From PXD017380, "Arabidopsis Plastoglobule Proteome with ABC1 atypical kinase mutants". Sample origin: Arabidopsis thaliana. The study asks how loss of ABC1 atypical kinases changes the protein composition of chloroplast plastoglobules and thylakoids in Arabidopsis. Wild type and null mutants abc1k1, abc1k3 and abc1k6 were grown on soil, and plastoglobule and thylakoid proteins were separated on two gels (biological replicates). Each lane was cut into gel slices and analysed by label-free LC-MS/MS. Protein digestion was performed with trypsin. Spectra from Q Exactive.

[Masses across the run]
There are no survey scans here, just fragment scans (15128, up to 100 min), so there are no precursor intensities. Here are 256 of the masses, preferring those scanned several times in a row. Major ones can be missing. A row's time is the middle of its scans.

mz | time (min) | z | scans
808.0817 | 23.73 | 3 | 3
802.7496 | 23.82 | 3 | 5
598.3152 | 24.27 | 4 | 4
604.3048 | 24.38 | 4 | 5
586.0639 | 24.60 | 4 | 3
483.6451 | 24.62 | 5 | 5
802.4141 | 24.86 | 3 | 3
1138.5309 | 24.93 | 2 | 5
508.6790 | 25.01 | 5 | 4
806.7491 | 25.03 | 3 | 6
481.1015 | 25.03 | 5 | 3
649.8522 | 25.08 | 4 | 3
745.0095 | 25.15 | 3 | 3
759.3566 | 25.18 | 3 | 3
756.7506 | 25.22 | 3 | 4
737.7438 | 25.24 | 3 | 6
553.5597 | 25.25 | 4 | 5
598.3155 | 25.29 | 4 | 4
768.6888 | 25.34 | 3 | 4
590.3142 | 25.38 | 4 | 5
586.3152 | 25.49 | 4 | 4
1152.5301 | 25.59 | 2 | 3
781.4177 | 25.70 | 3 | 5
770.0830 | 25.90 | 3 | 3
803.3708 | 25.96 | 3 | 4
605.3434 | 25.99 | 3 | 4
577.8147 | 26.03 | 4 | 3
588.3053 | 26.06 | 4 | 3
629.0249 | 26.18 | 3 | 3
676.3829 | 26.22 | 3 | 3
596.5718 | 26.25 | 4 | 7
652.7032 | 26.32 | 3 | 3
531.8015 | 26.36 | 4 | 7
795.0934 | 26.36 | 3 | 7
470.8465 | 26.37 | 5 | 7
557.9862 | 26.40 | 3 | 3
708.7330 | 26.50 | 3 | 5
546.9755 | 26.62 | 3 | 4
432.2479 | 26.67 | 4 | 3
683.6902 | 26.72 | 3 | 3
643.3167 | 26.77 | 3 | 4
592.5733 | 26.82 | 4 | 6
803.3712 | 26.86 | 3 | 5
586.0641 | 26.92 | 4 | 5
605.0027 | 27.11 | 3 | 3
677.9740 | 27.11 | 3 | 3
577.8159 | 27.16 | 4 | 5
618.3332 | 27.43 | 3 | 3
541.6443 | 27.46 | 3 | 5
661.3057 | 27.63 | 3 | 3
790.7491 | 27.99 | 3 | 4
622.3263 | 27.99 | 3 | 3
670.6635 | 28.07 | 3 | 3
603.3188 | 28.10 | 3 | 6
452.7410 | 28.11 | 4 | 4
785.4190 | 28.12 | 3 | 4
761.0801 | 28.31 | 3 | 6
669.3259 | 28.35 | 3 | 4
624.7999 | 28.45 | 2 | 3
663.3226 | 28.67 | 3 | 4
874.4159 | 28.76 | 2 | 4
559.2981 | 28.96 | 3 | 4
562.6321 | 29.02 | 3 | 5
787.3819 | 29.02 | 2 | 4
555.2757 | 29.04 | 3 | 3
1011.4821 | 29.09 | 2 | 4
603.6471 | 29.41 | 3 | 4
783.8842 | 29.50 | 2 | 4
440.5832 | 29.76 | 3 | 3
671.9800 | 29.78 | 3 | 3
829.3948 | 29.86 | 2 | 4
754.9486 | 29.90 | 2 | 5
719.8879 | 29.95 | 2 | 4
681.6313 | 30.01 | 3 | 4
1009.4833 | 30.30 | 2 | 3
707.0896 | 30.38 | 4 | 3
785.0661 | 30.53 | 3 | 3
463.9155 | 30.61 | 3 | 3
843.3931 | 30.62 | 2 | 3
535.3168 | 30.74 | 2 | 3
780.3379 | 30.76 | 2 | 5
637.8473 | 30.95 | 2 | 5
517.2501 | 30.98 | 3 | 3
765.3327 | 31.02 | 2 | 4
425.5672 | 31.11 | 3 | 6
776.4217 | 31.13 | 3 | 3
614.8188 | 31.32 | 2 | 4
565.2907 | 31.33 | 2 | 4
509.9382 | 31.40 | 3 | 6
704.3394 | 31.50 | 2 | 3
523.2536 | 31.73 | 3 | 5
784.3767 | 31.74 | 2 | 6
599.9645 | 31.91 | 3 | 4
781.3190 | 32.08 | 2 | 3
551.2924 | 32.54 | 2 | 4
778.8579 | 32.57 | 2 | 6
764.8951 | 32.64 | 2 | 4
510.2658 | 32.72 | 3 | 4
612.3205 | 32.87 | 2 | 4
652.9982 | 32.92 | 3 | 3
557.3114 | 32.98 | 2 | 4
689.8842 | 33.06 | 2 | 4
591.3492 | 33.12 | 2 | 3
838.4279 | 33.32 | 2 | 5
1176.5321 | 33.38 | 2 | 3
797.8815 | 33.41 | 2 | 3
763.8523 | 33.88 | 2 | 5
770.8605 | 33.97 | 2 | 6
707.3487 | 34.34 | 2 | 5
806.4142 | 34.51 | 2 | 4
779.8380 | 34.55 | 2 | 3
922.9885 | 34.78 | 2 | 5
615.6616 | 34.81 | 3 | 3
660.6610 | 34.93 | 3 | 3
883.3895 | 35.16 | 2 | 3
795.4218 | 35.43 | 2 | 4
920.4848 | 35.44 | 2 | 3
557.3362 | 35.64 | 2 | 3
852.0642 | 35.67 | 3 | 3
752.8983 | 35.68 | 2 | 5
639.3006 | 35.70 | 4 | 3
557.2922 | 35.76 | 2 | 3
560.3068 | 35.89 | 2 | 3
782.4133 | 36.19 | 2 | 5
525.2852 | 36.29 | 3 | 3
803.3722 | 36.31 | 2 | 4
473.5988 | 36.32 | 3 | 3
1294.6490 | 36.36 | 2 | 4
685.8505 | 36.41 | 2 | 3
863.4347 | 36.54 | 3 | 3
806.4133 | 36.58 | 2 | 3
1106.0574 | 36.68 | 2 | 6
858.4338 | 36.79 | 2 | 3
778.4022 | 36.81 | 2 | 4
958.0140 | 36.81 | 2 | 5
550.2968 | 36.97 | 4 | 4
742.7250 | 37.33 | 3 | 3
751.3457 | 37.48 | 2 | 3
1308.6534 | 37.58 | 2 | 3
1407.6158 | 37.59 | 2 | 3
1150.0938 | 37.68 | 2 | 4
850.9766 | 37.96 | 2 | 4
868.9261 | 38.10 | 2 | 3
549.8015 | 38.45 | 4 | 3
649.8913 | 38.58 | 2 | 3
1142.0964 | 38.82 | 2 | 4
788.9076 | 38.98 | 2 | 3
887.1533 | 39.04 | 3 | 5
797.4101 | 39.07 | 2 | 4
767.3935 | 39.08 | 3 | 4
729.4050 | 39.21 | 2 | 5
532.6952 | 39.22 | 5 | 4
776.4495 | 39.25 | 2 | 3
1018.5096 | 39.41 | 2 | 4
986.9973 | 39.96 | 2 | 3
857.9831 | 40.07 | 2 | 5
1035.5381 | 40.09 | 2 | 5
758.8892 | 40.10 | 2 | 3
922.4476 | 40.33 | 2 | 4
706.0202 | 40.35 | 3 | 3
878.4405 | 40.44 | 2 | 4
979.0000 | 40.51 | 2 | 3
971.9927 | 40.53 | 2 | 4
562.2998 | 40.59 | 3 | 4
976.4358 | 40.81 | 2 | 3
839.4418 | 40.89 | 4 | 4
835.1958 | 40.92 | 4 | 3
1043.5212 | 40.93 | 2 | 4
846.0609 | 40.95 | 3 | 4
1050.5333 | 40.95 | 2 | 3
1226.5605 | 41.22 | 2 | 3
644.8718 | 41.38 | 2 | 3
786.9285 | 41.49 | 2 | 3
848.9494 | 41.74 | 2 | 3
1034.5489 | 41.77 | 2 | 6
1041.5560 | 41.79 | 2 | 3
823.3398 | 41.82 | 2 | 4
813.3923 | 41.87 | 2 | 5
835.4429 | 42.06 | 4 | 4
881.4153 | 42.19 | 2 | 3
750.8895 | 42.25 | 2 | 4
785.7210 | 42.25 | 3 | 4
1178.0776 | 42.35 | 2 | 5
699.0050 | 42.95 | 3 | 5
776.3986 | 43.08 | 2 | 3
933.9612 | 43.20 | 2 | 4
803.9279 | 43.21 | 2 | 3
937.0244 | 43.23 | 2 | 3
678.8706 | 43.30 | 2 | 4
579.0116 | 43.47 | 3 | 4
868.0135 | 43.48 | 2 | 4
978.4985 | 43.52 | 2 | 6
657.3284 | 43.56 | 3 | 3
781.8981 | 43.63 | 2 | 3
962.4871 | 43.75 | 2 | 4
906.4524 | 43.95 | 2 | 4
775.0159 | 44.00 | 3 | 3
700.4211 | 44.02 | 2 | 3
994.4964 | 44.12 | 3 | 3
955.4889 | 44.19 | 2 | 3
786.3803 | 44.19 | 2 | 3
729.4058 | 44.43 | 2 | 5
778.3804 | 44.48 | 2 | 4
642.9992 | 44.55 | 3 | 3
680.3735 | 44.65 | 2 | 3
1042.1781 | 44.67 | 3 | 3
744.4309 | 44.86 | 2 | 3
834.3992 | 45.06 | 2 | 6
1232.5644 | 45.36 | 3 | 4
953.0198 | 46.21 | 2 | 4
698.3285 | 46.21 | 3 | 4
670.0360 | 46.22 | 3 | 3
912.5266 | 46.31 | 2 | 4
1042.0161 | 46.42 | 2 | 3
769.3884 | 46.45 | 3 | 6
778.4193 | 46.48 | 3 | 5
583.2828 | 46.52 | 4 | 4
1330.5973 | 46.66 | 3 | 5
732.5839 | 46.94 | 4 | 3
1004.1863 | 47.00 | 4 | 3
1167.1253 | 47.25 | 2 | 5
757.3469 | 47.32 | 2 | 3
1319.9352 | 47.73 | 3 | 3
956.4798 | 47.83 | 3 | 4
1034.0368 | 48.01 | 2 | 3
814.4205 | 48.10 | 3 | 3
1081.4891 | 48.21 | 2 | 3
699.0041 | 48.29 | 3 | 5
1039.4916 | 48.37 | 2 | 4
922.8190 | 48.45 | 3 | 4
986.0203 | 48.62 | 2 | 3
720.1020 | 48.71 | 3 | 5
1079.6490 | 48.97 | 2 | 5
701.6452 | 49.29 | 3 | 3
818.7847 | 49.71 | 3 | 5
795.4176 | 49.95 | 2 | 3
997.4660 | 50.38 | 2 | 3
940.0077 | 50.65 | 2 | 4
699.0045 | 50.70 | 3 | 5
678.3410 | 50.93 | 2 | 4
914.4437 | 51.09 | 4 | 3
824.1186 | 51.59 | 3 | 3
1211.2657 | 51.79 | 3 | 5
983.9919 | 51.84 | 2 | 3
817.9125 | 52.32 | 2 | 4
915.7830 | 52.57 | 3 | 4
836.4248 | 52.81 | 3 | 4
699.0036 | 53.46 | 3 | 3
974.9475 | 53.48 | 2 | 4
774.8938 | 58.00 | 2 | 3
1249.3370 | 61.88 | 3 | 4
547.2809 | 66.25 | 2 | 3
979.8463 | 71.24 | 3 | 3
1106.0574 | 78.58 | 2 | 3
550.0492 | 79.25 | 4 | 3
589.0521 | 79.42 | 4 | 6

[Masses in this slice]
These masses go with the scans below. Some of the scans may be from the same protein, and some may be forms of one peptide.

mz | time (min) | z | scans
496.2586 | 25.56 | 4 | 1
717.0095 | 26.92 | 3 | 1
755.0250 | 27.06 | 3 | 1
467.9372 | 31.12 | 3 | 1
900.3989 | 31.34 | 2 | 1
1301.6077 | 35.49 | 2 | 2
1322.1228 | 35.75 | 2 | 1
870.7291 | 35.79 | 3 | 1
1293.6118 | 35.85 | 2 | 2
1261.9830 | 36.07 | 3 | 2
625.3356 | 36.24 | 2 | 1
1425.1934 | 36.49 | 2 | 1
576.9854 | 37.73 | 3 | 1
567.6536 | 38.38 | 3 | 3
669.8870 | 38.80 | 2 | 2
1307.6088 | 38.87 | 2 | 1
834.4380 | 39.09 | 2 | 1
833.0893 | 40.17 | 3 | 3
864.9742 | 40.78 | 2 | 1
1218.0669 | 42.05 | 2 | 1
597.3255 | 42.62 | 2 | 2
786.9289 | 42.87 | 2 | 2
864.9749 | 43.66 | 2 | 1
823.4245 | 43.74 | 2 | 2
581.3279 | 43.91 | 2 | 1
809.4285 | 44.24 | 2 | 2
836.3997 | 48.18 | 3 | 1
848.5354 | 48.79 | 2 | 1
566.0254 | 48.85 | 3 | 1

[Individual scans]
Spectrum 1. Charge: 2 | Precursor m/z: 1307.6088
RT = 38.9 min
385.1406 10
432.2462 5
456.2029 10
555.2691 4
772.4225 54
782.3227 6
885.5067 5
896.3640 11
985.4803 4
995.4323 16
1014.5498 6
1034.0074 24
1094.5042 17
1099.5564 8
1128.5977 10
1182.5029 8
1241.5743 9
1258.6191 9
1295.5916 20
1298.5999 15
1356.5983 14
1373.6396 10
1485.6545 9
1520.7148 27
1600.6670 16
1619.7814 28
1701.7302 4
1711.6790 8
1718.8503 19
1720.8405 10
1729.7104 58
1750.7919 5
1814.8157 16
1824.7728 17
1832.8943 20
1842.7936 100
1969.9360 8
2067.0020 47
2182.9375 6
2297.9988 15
Best match: [Formyl]-NNAGYPHNVVFDEDEIPSGVDVAK
Confidence: 0.70
Assigned peaks: 1842.7936 = b16 | 1729.7104 = b15 | 772.4225 = y8 | 2067.0020 = y19 | 1619.7814 = y15 | 1520.7148 = y14 | 1034.0074 = y19(2+) | 1832.8943 = y17 | 1718.8503 = y16 | 1094.5042 = b10 | 1824.7728 = b16-18 | 995.4323 = b9 | 1600.6670 = b14 | 2297.9988 = b21 | 1298.5999 = precursor-18(2+) | 1356.5983 = b12 | 896.3640 = b8 | 1373.6396 = y13 | 1258.6191 = y12 | 1241.5743 = b11 | 1485.6545 = b13 | 1969.9360 = y18 | 782.3227 = b7 | 1014.5498 = y10 | 885.5067 = y9 | 432.2462 = y4 | 985.4803 = y18(2+)

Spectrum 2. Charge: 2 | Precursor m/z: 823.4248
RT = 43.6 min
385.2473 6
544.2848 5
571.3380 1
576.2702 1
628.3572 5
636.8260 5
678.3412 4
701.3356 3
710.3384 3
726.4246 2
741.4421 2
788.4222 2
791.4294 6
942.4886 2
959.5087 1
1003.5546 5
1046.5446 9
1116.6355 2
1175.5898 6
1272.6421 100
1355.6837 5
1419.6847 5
Best match: ILM[Oxidation]PESW[Dioxidation]IGWPLR
Confidence: 0.90
Assigned peaks: 1272.6421 = y10 | 1046.5446 = y8 | 1175.5898 = y9 | 791.4294 = precursor-64(2+) | 1419.6847 = y11 | 636.8260 = y10(2+) | 628.3572 = y5 | 1355.6837 = y11-64 | 678.3412 = y11-64(2+) | 701.3356 = y11-18(2+) | 710.3384 = y11(2+) | 942.4886 = y7-17 | 741.4421 = y6 | 959.5087 = y7 | 571.3380 = y4

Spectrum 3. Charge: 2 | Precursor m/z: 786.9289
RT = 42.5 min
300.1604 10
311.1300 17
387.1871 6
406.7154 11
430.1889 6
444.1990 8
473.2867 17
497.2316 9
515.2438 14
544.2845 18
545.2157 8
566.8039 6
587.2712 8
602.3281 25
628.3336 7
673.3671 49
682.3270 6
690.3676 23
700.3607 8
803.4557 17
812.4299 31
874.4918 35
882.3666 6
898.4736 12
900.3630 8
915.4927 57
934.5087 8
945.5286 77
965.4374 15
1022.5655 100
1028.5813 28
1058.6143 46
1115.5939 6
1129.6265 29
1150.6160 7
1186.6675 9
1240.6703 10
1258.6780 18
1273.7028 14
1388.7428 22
Best match: ALDSQIAALSEDIVK
Confidence: 0.99
Assigned peaks: 945.5286 = y9 | 1058.6143 = y10 | 874.4918 = y8 | 690.3676 = y6 | 1388.7428 = y13 | 803.4557 = y7 | 515.2438 = b5 | 1273.7028 = y12 | 300.1604 = b3 | 1186.6675 = y11 | 497.2316 = b5-18 | 628.3336 = b6 | 387.1871 = b4
Likely interfering peptide: NSDIDPQEAQQTLEIAEANLR, 3+, precursor 785.72. Ions: 473.2867 = y4 | 602.3281 = y5 | 673.3671 = y6 | 915.4927 = y8 | 1028.5813 = y9 | 1129.6265 = y10

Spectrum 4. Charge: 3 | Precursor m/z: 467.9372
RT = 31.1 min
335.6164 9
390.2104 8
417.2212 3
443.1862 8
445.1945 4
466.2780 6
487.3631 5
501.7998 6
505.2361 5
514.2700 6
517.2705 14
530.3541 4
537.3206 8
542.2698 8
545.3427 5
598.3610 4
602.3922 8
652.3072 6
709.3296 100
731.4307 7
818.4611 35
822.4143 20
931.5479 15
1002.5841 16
Best match: SQIAALSEDIVKK
Confidence: 0.99
Assigned peaks: 818.4611 = y7 | 1002.5841 = y9 | 931.5479 = y8 | 602.3922 = y5 | 537.3206 = y10(2+) | 731.4307 = y6 | 466.2780 = y8(2+) | 501.7998 = y9(2+) | 487.3631 = y4 | 445.1945 = int. LSED

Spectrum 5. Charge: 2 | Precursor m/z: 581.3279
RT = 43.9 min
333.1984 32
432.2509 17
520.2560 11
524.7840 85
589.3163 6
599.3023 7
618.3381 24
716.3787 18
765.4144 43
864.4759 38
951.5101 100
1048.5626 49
Best match: IPSVFWVWK
Confidence: 0.99
Assigned peaks: 951.5101 = y7 | 524.7840 = y8(2+) | 1048.5626 = y8 | 765.4144 = y5 | 864.4759 = y6 | 618.3381 = y4 | 716.3787 = int. PSVFWV | 520.2560 = int. SVFW

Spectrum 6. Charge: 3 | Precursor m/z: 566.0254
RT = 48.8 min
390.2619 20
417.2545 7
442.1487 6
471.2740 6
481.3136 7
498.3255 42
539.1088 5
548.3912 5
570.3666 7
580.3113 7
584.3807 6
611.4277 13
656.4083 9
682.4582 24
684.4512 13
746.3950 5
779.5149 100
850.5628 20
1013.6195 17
Best match: FLVPLIYAPALPLIR
Confidence: 0.90
Assigned peaks: 779.5149 = y7 | 682.4582 = y6 | 850.5628 = y8 | 390.2619 = y7(2+) | 1013.6195 = y9 | 611.4277 = y5 | 481.3136 = y4-17 | 570.3666 = b5

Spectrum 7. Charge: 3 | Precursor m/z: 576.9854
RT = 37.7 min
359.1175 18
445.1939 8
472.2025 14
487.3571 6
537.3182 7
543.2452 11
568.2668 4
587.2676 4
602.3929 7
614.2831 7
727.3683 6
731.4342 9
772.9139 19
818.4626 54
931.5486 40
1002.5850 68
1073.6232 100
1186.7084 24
Relative to scan 4, the neutral mass is about 327.14 Da heavier. Shared peaks include that scan's y4, y5, y6, y7, y8, y9 and y10(2+).
Best match: ALDS[Formyl]QIAALSEDIVKK
Confidence: 0.80
Assigned peaks: 1073.6232 = y10 | 1002.5850 = y9 | 818.4626 = y7 | 931.5486 = y8 | 1186.7084 = y11 | 772.9139 = y14(2+) | 472.2025 = int. LDS[Formyl]Q | 543.2452 = b5 | 731.4342 = y6 | 445.1939 = int. LSED | 602.3929 = y5 | 537.3182 = y10(2+) | 727.3683 = b7 | 487.3571 = y4

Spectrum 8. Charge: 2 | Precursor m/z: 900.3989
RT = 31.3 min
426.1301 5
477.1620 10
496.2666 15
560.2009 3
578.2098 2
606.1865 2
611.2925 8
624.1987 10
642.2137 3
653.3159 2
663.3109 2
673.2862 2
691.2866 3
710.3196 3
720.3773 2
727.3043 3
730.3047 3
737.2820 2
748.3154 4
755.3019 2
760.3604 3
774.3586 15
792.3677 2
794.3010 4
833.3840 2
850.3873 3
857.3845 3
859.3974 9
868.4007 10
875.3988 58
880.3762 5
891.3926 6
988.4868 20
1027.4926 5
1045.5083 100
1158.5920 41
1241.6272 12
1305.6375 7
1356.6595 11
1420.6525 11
Best match: ESYDM[Oxidation]LGITYDSHPR
Confidence: 0.99
Assigned peaks: 1045.5083 = y9 | 875.3988 = y7 | 1158.5920 = y10 | 988.4868 = y8 | 496.2666 = y4 | 774.3586 = y6 | 1241.6272 = y11-64 | 1420.6525 = y12 | 1356.6595 = y12-64 | 624.1987 = b5-18 | 868.4007 = precursor-64(2+) | 477.1620 = b4-18 | 611.2925 = y5 | 1305.6375 = y11 | 891.3926 = precursor-18(2+) | 1027.4926 = y9-18 | 794.3010 = b7-18 | 748.3154 = b7-64 | 857.3845 = y7-18 | 727.3043 = a6 | 642.2137 = b5 | 653.3159 = y11(2+) | 792.3677 = y13(2+) | 737.2820 = b6-18 | 755.3019 = b6 | 578.2098 = b5-64

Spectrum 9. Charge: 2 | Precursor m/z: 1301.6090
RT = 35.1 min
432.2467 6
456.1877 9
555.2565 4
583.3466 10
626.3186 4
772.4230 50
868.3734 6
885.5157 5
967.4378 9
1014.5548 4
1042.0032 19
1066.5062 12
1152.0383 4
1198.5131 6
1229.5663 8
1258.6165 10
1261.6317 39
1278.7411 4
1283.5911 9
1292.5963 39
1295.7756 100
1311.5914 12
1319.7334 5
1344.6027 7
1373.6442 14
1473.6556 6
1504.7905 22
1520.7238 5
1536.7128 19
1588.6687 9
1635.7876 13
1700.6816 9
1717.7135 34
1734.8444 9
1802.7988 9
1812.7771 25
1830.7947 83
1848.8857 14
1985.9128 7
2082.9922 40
Best match: not identified

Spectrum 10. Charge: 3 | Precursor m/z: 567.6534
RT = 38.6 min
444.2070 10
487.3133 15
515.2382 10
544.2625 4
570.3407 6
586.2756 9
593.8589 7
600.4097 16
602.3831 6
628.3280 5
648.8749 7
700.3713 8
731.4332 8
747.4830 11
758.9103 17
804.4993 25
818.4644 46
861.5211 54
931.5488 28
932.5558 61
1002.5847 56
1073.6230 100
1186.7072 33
Relative to scan 3, this peptide measures about 128.10 Da heavier. The peaks in common include that scan's b6. Shifted by that mass: that scan's y6 to 818.4644 (y7 here), y7 to 931.5488 (y8 here), y8 to 1002.5847 (y9 here), y9 to 1073.6230 (y10 here), y10 to 1186.7072 (y11 here).
Best match: ALDSQIAALSEDIVKK
Confidence: 0.99
Assigned peaks: 1073.6230 = y10 | 1002.5847 = y9 | 818.4644 = y7 | 1186.7072 = y11 | 931.5488 = y8 | 758.9103 = y14(2+) | 444.2070 = int. LDSQ | 731.4332 = y6 | 648.8749 = y12-18(2+) | 593.8589 = y11(2+) | 602.3831 = y5 | 628.3280 = b6

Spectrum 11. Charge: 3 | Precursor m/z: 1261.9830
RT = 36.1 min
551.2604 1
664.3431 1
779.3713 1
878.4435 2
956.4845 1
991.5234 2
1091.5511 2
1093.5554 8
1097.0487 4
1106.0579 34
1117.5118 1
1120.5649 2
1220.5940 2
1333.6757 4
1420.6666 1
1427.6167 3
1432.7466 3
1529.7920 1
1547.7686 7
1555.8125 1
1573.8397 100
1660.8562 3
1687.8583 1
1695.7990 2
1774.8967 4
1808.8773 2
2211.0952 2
Best match: unassigned

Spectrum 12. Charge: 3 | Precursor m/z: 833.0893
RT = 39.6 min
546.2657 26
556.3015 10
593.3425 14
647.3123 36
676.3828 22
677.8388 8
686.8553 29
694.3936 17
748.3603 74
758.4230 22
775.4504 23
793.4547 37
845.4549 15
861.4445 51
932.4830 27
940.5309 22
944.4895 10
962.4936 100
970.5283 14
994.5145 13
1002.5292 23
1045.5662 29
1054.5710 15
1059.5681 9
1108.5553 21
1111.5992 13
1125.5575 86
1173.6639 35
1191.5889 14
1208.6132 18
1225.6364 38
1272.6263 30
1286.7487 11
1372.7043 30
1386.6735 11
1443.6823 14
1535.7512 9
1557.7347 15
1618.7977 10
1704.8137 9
Best match: HALGTITVFNGNFYTLTTGANER
Confidence: 0.99
Assigned peaks: 962.4936 = y9 | 1125.5575 = y10 | 748.3603 = y7 | 861.4445 = y8 | 1225.6364 = b12 | 793.4547 = b8 | 647.3123 = y6 | 1272.6263 = y11 | 1372.7043 = b13 | 686.8553 = b13(2+) | 546.2657 = y5 | 775.4504 = b8-18 | 940.5309 = b9 | 676.3828 = b7-18 | 1208.6132 = b12-17 | 694.3936 = b7 | 1557.7347 = y14 | 1054.5710 = b10 | 593.3425 = b6 | 1443.6823 = y13 | 1111.5992 = b11 | 1386.6735 = y12 | 1618.7977 = b15-18 | 944.4895 = y9-18 | 556.3015 = b11(2+) | 1704.8137 = y15

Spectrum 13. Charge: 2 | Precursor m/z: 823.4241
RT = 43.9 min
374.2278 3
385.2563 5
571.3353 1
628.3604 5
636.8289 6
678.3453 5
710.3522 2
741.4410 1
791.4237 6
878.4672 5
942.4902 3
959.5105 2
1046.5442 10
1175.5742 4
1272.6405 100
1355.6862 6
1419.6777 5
The same precursor as scan 2 and at about the same time. Recurring here: that scan's y5, y6, y7, y8, y9, y10, y10(2+) and y11.
Best match: ILM[Oxidation]PESW[Dioxidation]IGWPLR
Confidence: 0.90
Assigned peaks: 1272.6405 = y10 | 1046.5442 = y8 | 636.8289 = y10(2+) | 791.4237 = precursor-64(2+) | 1355.6862 = y11-64 | 385.2563 = y3 | 628.3604 = y5 | 1419.6777 = y11 | 1175.5742 = y9 | 942.4902 = y7-17 | 959.5105 = y7 | 741.4410 = y6 | 571.3353 = y4

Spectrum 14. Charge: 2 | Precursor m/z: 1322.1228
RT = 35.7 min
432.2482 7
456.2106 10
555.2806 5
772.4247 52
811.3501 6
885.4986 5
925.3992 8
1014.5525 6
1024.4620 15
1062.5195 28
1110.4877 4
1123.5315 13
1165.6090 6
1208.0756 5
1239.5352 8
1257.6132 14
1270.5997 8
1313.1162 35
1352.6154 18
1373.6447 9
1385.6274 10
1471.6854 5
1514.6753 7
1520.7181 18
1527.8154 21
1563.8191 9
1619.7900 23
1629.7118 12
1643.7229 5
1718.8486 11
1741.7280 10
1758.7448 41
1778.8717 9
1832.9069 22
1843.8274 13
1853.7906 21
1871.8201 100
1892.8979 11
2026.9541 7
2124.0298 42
Best match: NNAGYPH[Carbamidomethyl]NVVFDEDEIPSGVDVAK
Confidence: 0.90
Assigned peaks: 1871.8201 = b16 | 772.4247 = y8 | 2124.0298 = y19 | 1758.7448 = b15 | 1313.1162 = precursor-18(2+) | 1062.5195 = y19(2+) | 1619.7900 = y15 | 1832.9069 = y17 | 1853.7906 = b16-18 | 1520.7181 = y14 | 1024.4620 = b9 | 1843.8274 = a16 | 1123.5315 = b10 | 1629.7118 = b14 | 1718.8486 = y16 | 456.2106 = int. PSGVD | 1385.6274 = b12 | 1741.7280 = b15-17 | 1373.6447 = y13 | 1270.5997 = b11 | 925.3992 = b8 | 1514.6753 = b13 | 2026.9541 = y18 | 432.2482 = y4 | 1014.5525 = y10 | 811.3501 = b7 | 1208.0756 = y22(2+) | 555.2806 = int. PSGVDV | 885.4986 = y9

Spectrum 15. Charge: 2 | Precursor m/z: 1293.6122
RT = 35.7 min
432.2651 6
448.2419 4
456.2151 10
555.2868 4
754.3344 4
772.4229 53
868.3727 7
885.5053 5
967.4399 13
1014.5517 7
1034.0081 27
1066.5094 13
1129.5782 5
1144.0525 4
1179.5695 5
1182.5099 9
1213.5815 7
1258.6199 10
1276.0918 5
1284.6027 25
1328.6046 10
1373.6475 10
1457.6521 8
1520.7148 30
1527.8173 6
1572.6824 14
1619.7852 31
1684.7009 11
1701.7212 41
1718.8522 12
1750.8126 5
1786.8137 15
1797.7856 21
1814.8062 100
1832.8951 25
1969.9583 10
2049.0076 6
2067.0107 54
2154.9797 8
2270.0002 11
Compared with scan 14, this peptide measures about 57.02 Da lighter. Shared peaks include that scan's y8, y9, y10, y13, y14, y15, y16 and y17. Moved by the same mass: scan 14's b7 to 754.3344, b8 to 868.3727, b9 to 967.4399, b10 to 1066.5094, b11 to 1213.5815.
Best match: NNAGYPHNVVFDEDEIPSGVDVAK
Confidence: 0.99
Assigned peaks: 1814.8062 = b16 | 2067.0107 = y19 | 772.4229 = y8 | 1701.7212 = b15 | 1619.7852 = y15 | 1520.7148 = y14 | 1034.0081 = y19(2+) | 1832.8951 = y17 | 1284.6027 = precursor-18(2+) | 1797.7856 = b16-17 | 1786.8137 = a16 | 1572.6824 = b14 | 967.4399 = b9 | 1066.5094 = b10 | 1718.8522 = y16 | 1684.7009 = b15-17 | 2270.0002 = b21 | 1969.9583 = y18 | 1373.6475 = y13 | 1258.6199 = y12 | 1328.6046 = b12 | 2154.9797 = b20 | 1457.6521 = b13 | 1213.5815 = b11 | 868.3727 = b8 | 1014.5517 = y10 | 2049.0076 = y19-18 | 885.5053 = y9 | 1129.5782 = y11 | 1179.5695 = y22(2+) | 1144.0525 = y21(2+) | 754.3344 = b7

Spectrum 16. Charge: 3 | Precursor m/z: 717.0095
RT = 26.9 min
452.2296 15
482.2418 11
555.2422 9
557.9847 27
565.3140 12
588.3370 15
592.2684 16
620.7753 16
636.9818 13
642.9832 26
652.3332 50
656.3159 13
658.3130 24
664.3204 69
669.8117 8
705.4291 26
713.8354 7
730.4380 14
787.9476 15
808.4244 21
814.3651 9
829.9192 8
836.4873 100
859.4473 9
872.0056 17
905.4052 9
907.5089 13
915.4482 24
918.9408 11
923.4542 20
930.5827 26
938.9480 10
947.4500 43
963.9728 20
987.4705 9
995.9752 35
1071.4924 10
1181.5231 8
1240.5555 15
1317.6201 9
Best match: ASPGNGGVKAEEEDGVSLGTM[Oxidation]K
Confidence: 0.90
Assigned peaks: 664.3204 = y20(3+) | 652.3332 = y6 | 947.4500 = y19(2+) | 995.9752 = y20(2+) | 915.4482 = y19-64(2+) | 808.4244 = y8 | 923.4542 = y9 | 963.9728 = y20-64(2+) | 588.3370 = y6-64 | 918.9408 = y18(2+) | 1317.6201 = y13-64 | 987.4705 = y20-17(2+) | 1181.5231 = y11

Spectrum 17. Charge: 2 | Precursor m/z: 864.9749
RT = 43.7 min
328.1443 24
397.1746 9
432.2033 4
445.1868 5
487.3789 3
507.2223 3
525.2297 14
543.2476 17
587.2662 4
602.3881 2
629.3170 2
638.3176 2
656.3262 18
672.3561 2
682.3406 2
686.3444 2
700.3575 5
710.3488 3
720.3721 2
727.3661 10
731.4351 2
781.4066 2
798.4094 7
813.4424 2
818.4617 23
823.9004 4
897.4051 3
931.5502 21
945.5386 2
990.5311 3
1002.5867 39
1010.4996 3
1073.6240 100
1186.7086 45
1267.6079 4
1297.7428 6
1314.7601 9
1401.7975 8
Compared with scan 10, the neutral mass is about 28.00 Da heavier. Recurring here: scan 10's y5, y6, y7, y8, y9, y10 and y11. Shifted by that mass: that scan's b6 to 656.3262.
Best match: [Formyl]-ALDSQIAALSEDIVKK
Confidence: 0.85
Assigned peaks: 1073.6240 = y10 | 1186.7086 = y11 | 1002.5867 = y9 | 818.4617 = y7 | 931.5502 = y8 | 656.3262 = b6 | 543.2476 = b5 | 525.2297 = b5-18 | 727.3661 = b7 | 1314.7601 = y12 | 397.1746 = b4-18 | 1401.7975 = y13 | 798.4094 = b8 | 1297.7428 = y12-17 | 638.3176 = b6-18 | 602.3881 = y5 | 731.4351 = y6

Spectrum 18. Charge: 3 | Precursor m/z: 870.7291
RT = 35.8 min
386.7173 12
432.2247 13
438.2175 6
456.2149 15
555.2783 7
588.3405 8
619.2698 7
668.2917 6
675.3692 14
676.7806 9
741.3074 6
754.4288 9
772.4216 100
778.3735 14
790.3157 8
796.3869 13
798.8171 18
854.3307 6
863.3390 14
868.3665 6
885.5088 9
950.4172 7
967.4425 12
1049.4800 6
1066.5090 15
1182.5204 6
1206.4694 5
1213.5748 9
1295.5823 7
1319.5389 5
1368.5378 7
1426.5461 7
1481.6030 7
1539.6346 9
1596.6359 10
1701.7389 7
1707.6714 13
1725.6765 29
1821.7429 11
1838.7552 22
Best match: NNAGYPHNVVFDEDEIPSGVDVAK and an aluminium ion in place of three protons (+23.958 Da), position not fixed by the fragments
Confidence: 0.40
Assigned peaks: 772.4216 = y8 | 1725.6765 = b15 | 1838.7552 = b16 | 798.8171 = b14(2+) | 1066.5090 = b10 | 863.3390 = b15(2+) | 675.3692 = y7 | 1707.6714 = b15-18 | 967.4425 = b9 | 386.7173 = y8(2+) | 1821.7429 = b16-17 | 1596.6359 = b14 | 676.7806 = b12(2+) | 885.5088 = y9 | 1213.5748 = b11 | 588.3405 = y6 | 790.3157 = b14-17(2+) | 555.2783 = int. PSGVDV | 950.4172 = b9-17 | 1481.6030 = b13 | 868.3665 = b8 | 854.3307 = b15-18(2+) | 1049.4800 = b10-17 | 741.3074 = b13(2+)

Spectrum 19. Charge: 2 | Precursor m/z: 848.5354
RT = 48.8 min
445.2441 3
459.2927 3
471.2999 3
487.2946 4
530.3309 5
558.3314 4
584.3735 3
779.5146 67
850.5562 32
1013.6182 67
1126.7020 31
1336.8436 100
Same neutral mass as scan 6, in a different charge state and at about the same time. Recurring here: scan 6's y7, y8 and y9.
Best match: FLVPLIYAPALPLIR
Confidence: 0.90
Assigned peaks: 1336.8436 = y12 | 1013.6182 = y9 | 779.5146 = y7 | 850.5562 = y8 | 1126.7020 = y10 | 487.2946 = int. PLIY | 558.3314 = int. PLIYA | 445.2441 = int. IYAP

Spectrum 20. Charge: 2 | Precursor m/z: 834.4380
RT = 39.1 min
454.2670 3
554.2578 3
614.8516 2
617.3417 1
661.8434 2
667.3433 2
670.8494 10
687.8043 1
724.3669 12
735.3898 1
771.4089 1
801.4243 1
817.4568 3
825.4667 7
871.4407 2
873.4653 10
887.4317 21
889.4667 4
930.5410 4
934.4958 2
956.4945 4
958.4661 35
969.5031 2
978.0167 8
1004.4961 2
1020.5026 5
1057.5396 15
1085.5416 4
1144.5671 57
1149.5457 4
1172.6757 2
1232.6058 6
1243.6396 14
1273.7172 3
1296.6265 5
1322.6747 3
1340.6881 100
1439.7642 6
Best match: VEVPVSVAYGLYSER
Confidence: 0.99
Assigned peaks: 1340.6881 = y12 | 1144.5671 = y10 | 958.4661 = y8 | 887.4317 = y7 | 1057.5396 = y9 | 1243.6396 = y11 | 724.3669 = y6 | 670.8494 = y12(2+) | 1439.7642 = y13 | 554.2578 = y4 | 454.2670 = int. PVSVA | 1322.6747 = y12-18 | 667.3433 = y5 | 661.8434 = y12-18(2+)

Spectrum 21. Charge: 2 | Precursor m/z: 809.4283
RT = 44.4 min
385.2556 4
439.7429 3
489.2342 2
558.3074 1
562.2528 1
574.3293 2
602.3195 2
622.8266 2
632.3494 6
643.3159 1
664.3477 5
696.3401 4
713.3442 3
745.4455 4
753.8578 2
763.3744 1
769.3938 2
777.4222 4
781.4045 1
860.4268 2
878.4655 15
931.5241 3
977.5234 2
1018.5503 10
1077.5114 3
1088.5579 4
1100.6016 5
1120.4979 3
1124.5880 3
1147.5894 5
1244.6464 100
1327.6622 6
Compared with scan 13, the neutral mass is about 27.99 Da lighter. Recurring here: scan 13's y3. Moved by the same mass, divided by the ion's charge: that scan's y7 to 931.5241, y8 to 1018.5503, y9 to 1147.5894, y10 to 1244.6464, y10(2+) to 622.8266.
Best match: ILM[Oxidation]PESWIGW[Trp->Kynurenin]PLR
Confidence: 0.90
Assigned peaks: 1244.6464 = y10 | 1018.5503 = y8 | 632.3494 = y5 | 664.3477 = y11-64(2+) | 1147.5894 = y9 | 696.3401 = y11(2+) | 385.2556 = y3 | 745.4455 = y6 | 931.5241 = y7 | 622.8266 = y10(2+) | 558.3074 = y4-17

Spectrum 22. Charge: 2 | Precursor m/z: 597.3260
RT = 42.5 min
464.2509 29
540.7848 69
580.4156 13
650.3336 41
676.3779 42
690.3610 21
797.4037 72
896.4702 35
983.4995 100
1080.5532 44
Compared with scan 5, this peptide measures about 32.00 Da heavier. Shifted by that mass: scan 5's y4 to 650.3336, y5 to 797.4037, y6 to 896.4702, y7 to 983.4995, y8 to 1080.5532.
Best match: IPSVFWVW[Dioxidation]K
Confidence: 0.85
Assigned peaks: 983.4995 = y7 | 797.4037 = y5 | 540.7848 = y8(2+) | 1080.5532 = y8 | 650.3336 = y4 | 896.4702 = y6 | 464.2509 = y3

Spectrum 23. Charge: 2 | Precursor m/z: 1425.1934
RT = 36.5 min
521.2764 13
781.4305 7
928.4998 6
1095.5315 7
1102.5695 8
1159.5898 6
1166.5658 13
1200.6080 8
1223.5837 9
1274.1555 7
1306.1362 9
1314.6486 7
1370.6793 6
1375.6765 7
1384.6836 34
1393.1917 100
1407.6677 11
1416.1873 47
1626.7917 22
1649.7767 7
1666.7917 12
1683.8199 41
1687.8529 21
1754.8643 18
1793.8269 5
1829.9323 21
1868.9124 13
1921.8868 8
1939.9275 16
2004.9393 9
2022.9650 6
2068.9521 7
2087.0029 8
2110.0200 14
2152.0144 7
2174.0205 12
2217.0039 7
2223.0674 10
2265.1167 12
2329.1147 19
Best match: HTGPGILSM[Oxidation]ANAGPNTNGSQFFIC[Propionamide]TVK
Confidence: 0.50
Also possible: HTGP[Oxidation]GILSMANAGPNTNGSQFFIC[Propionamide]TVK (confidence 0.20)
The site of the modification is ambiguous.
Assigned peaks, taking the likeliest candidate: 1393.1917 = precursor-64(2+) | 1416.1873 = precursor-18(2+) | 1683.8199 = y15 | 1626.7917 = y14 | 2329.1147 = b23 | 1754.8643 = y16 | 1939.9275 = y18 | 2110.0200 = y20-64 | 1166.5658 = b12 | 1868.9124 = y17 | 521.2764 = y4 | 1666.7917 = y15-17 | 2265.1167 = b23-64 | 2174.0205 = y20 | 1306.1362 = y25(2+) | 1223.5837 = b13 | 1921.8868 = b20 | 1200.6080 = y10 | 2087.0029 = y19 | 1102.5695 = b12-64 | 2068.9521 = b21 | 2152.0144 = b22-64 | 1649.7767 = b17 | 781.4305 = y6 | 1095.5315 = b11 | 1314.6486 = y11 | 928.4998 = y7 | 2022.9650 = y19-64 | 1370.6793 = b15-64 | 1159.5898 = b13-64 | 1793.8269 = b19

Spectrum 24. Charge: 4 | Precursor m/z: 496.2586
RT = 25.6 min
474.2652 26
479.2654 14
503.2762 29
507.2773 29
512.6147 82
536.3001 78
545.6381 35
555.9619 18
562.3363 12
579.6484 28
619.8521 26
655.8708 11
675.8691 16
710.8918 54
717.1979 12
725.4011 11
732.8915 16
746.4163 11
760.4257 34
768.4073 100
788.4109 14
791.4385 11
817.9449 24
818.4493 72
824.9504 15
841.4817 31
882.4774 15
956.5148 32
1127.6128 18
Best match: DHRPISLHGPKPEAVEAE
Confidence: 0.90
Assigned peaks: 768.4073 = b14(2+) | 512.6147 = b14(3+) | 545.6381 = b15(3+) | 956.5148 = b8 | 507.2773 = b9(2+) | 619.8521 = b11(2+) | 817.9449 = b15(2+) | 732.8915 = b13(2+) | 882.4774 = b16(2+)

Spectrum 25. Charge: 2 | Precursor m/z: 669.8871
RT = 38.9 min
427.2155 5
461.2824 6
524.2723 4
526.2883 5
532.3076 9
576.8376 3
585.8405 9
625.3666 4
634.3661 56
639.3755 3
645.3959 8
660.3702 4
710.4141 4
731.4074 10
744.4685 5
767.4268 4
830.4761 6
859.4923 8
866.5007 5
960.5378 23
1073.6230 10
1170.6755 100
Best match: APPLTDVIAGVTGK
Confidence: 0.99
Assigned peaks: 1170.6755 = y12 | 634.3661 = y13(2+) | 960.5378 = y10 | 1073.6230 = y11 | 532.3076 = y6 | 585.8405 = y12(2+) | 859.4923 = y9 | 645.3959 = y7 | 744.4685 = y8 | 526.2883 = int. PLTDV | 524.2723 = int. PPLTD | 625.3666 = y13-18(2+) | 639.3755 = int. PLTDVI | 576.8376 = y12-18(2+)

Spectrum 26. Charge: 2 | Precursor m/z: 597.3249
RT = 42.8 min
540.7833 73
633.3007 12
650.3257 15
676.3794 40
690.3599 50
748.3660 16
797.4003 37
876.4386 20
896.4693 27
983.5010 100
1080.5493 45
Best match: IPSVFW[Dioxidation]VWK
Confidence: 0.45
Also possible: IPSVFWVW[Dioxidation]K (confidence 0.45)
The site of the modification is ambiguous.
Assigned peaks, taking the likeliest candidate: 983.5010 = y7 | 540.7833 = y8(2+) | 1080.5493 = y8 | 797.4003 = y5 | 896.4693 = y6 | 748.3660 = int. PSVFW[Dioxidation]V | 650.3257 = y4 | 633.3007 = y4-17

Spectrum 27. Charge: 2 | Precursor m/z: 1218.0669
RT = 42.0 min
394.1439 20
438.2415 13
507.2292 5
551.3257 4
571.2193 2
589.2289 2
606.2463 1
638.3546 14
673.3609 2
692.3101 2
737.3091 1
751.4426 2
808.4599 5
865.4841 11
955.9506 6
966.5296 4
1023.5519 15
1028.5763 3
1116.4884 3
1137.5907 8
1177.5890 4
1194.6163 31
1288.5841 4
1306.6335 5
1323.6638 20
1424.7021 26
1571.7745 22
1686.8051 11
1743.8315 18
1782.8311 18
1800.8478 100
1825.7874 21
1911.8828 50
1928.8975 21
Best match: DFMIQGGDFTEGNGTGGISIYGAK
Confidence: 0.99
Assigned peaks: 1800.8478 = y19 | 1911.8828 = y20-17 | 1194.6163 = y13 | 1424.7021 = y15 | 1571.7745 = y16 | 1928.8975 = y20 | 394.1439 = b3 | 1323.6638 = y14 | 1743.8315 = y18 | 1782.8311 = y19-18 | 1023.5519 = y11 | 638.3546 = y6 | 438.2415 = y4 | 865.4841 = y9 | 1686.8051 = y17 | 1137.5907 = y12 | 955.9506 = y20-18(2+) | 808.4599 = y8 | 1306.6335 = y14-17 | 507.2292 = b4 | 966.5296 = y10 | 1177.5890 = y13-17 | 551.3257 = y5 | 751.4426 = y7 | 692.3101 = b6

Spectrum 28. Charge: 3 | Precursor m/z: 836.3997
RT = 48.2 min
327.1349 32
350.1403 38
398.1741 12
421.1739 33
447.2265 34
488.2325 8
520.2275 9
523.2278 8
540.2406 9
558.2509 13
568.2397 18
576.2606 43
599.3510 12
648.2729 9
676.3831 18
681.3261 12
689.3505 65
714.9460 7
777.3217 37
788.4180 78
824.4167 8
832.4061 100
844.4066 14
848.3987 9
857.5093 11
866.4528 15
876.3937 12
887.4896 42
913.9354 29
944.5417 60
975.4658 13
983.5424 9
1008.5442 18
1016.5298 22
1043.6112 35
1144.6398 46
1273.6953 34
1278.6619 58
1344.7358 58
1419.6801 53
Best match: DAYAFLYPFGW[Dioxidation]QEVVIEGQDK
Confidence: 0.85
Assigned peaks: 832.4061 = y14(2+) | 788.4180 = y7 | 689.3505 = y6 | 1419.6801 = y12 | 576.2606 = y5 | 887.4896 = y8 | 350.1403 = b3 | 777.3217 = int. PFGW[Dioxidation]QE | 447.2265 = y4 | 421.1739 = b4 | 913.9354 = y15(2+) | 1016.5298 = y9 | 568.2397 = b5 | 558.2509 = y5-18 | 681.3261 = b6

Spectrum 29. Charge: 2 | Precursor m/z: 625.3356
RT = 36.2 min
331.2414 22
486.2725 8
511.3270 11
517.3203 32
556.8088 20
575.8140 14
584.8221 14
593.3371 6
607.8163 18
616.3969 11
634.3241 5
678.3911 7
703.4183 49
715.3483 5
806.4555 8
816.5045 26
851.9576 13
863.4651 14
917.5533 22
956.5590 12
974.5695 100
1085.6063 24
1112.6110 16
Best match: M[Oxidation]QGTLSVWLAK
Confidence: 0.99
Assigned peaks: 974.5695 = y9 | 703.4183 = y6 | 517.3203 = y4 | 816.5045 = y7 | 1085.6063 = y10-17 | 917.5533 = y8 | 956.5590 = y9-18 | 486.2725 = int. LSVW | 593.3371 = precursor-64(2+) | 715.3483 = b7-18

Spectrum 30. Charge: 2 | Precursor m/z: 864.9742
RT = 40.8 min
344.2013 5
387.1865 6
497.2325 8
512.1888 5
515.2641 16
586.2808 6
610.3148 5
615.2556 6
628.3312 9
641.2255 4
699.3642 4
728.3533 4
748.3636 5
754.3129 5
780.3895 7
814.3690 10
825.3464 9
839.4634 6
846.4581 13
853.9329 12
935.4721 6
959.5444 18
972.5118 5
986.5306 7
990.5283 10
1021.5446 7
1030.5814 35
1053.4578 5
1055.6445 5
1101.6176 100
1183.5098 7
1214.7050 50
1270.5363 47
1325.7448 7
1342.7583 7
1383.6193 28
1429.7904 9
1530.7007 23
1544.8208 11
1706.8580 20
Relative to scan 10, the neutral mass is about 28.00 Da heavier. Recurring here: scan 10's b6. Moved by the same mass: scan 10's y7 to 846.4581, y8 to 959.5444, y9 to 1030.5814, y10 to 1101.6176, y11 to 1214.7050.
Best match: ALDSQIAALSEDIVK[Formyl]K
Confidence: 0.65
Also possible: ALDSQIAALS[Formyl]EDIVKK (confidence 0.20)
The site of the modification is ambiguous.
Assigned peaks, taking the likeliest candidate: 1101.6176 = y10 | 1214.7050 = y11 | 1030.5814 = y9 | 959.5444 = y8 | 846.4581 = y7 | 1544.8208 = y14 | 1429.7904 = y13 | 628.3312 = b6 | 497.2325 = b5-18 | 1325.7448 = y12-17 | 1342.7583 = y12 | 387.1865 = b4 | 610.3148 = b6-18 | 699.3642 = b7

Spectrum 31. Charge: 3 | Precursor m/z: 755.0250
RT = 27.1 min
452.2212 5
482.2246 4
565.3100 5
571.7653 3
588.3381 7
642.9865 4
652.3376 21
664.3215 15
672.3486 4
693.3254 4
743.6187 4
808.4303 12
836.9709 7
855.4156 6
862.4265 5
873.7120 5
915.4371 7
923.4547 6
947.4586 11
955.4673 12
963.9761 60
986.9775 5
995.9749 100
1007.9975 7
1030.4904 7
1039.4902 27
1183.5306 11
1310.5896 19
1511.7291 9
Against scan 16, the neutral mass is about 114.05 Da heavier. Shared peaks include that scan's y6, y8, y9, y19(2+), y20(2+) and y20(3+).
Best match: NASPGNGGVKAEEEDGVSLGTM[Oxidation]K
Confidence: 0.90
Assigned peaks: 995.9749 = y20(2+) | 963.9761 = y20-64(2+) | 1039.4902 = y21(2+) | 652.3376 = y6 | 1310.5896 = y12 | 664.3215 = y20(3+) | 808.4303 = y8 | 947.4586 = y19(2+) | 1030.4904 = y21-18(2+) | 588.3381 = y6-64 | 923.4547 = y9 | 452.2212 = y4 | 986.9775 = y20-18(2+) | 565.3100 = y5

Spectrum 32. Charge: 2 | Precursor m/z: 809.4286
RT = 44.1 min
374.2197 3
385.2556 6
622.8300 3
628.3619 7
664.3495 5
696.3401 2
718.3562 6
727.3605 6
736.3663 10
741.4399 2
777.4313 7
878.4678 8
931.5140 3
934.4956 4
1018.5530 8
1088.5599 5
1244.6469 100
The same precursor as scan 21 and at about the same time. A modification may sit on another residue here, which would move the fragments between the two sites. Recurring here: scan 21's y3, y7, y8, y10, y10(2+) and y11(2+).
Best match: ILM[Oxidation]PESW[Trp->Kynurenin]IGWPLR
Confidence: 0.90
Assigned peaks: 1244.6469 = y10 | 1018.5530 = y8 | 628.3619 = y5 | 777.4313 = precursor-64(2+) | 385.2556 = y3 | 622.8300 = y10(2+) | 931.5140 = y7 | 696.3401 = y11(2+) | 741.4399 = y6

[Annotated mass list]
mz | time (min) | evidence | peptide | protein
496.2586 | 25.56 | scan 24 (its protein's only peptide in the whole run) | DHRPISLHGPKPEAVEAE | At3g18410 (rests on one peptide)
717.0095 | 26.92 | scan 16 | ASPGNGGVKAEEEDGVSLGTM[Oxidation]K | Uncharacterized protein At2g36145 (Q67XT7)
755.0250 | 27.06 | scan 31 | NASPGNGGVKAEEEDGVSLGTM[Oxidation]K | Uncharacterized protein At2g36145 (Q67XT7)
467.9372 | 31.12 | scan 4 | SQIAALSEDIVKK | PDE334
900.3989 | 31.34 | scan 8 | ESYDM[Oxidation]LGITYDSHPR | ndhJ
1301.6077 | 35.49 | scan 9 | no label | -
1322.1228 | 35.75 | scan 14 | NNAGYPH[Carbamidomethyl]NVVFDEDEIPSGVDVAK | DRT112
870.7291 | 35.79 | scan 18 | NNAGYPHNVVFDEDEIPSGVDVAK and an aluminium ion in place of three protons (+23.958 Da), position not fixed by the fragments (only a guess) | DRT112, if the peptide is right
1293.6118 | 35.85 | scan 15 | NNAGYPHNVVFDEDEIPSGVDVAK | DRT112
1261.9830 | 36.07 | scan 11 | no label | -
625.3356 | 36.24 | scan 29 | M[Oxidation]QGTLSVWLAK | ndhJ
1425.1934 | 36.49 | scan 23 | HTGPGILSM[Oxidation]ANAGPNTNGSQFFIC[Propionamide]TVK (uncertain) | CYP20-3, if the peptide is right
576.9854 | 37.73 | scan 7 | ALDS[Formyl]QIAALSEDIVKK (uncertain) | PDE334, if the peptide is right
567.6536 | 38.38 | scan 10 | ALDSQIAALSEDIVKK | PDE334
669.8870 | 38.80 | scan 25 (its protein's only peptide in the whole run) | APPLTDVIAGVTGK | Fiber protein Fb11 (A0A654F3S4) (rests on one peptide)
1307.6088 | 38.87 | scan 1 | [Formyl]-NNAGYPHNVVFDEDEIPSGVDVAK (uncertain) | DRT112, if the peptide is right
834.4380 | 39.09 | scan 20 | VEVPVSVAYGLYSER | Coenzyme Q-binding protein COQ10 START domain-containing protein (A0A5S9XPB8)
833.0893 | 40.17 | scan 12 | HALGTITVFNGNFYTLTTGANER | PPL1
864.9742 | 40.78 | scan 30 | ALDSQIAALSEDIVK[Formyl]K (site uncertain) | PDE334
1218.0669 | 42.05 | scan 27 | DFMIQGGDFTEGNGTGGISIYGAK | CYP20-3
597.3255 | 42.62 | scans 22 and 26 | IPSVFWVW[Dioxidation]K | ndhJ
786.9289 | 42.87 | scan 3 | ALDSQIAALSEDIVK | PDE334
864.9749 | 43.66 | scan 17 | [Formyl]-ALDSQIAALSEDIVKK | PDE334
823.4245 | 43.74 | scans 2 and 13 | ILM[Oxidation]PESW[Dioxidation]IGWPLR | ndhJ
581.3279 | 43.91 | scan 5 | IPSVFWVWK | ndhJ
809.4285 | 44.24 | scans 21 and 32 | ILM[Oxidation]PESW[Trp->Kynurenin]IGWPLR | ndhJ
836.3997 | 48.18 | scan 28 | DAYAFLYPFGW[Dioxidation]QEVVIEGQDK | PPL1
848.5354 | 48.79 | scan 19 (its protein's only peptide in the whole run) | FLVPLIYAPALPLIR | Uncharacterized protein (A0A178WF68) (rests on one peptide)
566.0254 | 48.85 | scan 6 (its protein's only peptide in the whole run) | FLVPLIYAPALPLIR | Uncharacterized protein (A0A178WF68) (rests on one peptide)

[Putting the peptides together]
- Scans 2, 5, 8, 13, 21, 22, 26, 29 and 32: 4 peptides of NAD(P)H-quinone oxidoreductase subunit J, chloroplastic (ndhJ, P56754). These scans cover residues 1-11, 97-105, 113-127 and 131-143 of its 158 residues.
- Scans 3, 4, 10, 17 and 30: 3 peptides of AT4g32260/F10M6_100 (PDE334, Q42139). These scans cover residues 200-215 of its 219 residues. Scan 7 may belong here too.
- Scans 12 and 28: 2 peptides of PsbP-like protein 1, chloroplastic (PPL1, P82538). These scans cover residues 89-109 and 188-210 of its 230 residues.
- Scans 16 and 31: 2 peptides of Uncharacterized protein At2g36145 (At2g36145, Q67XT7). These scans cover residues 55-77 of its 189 residues.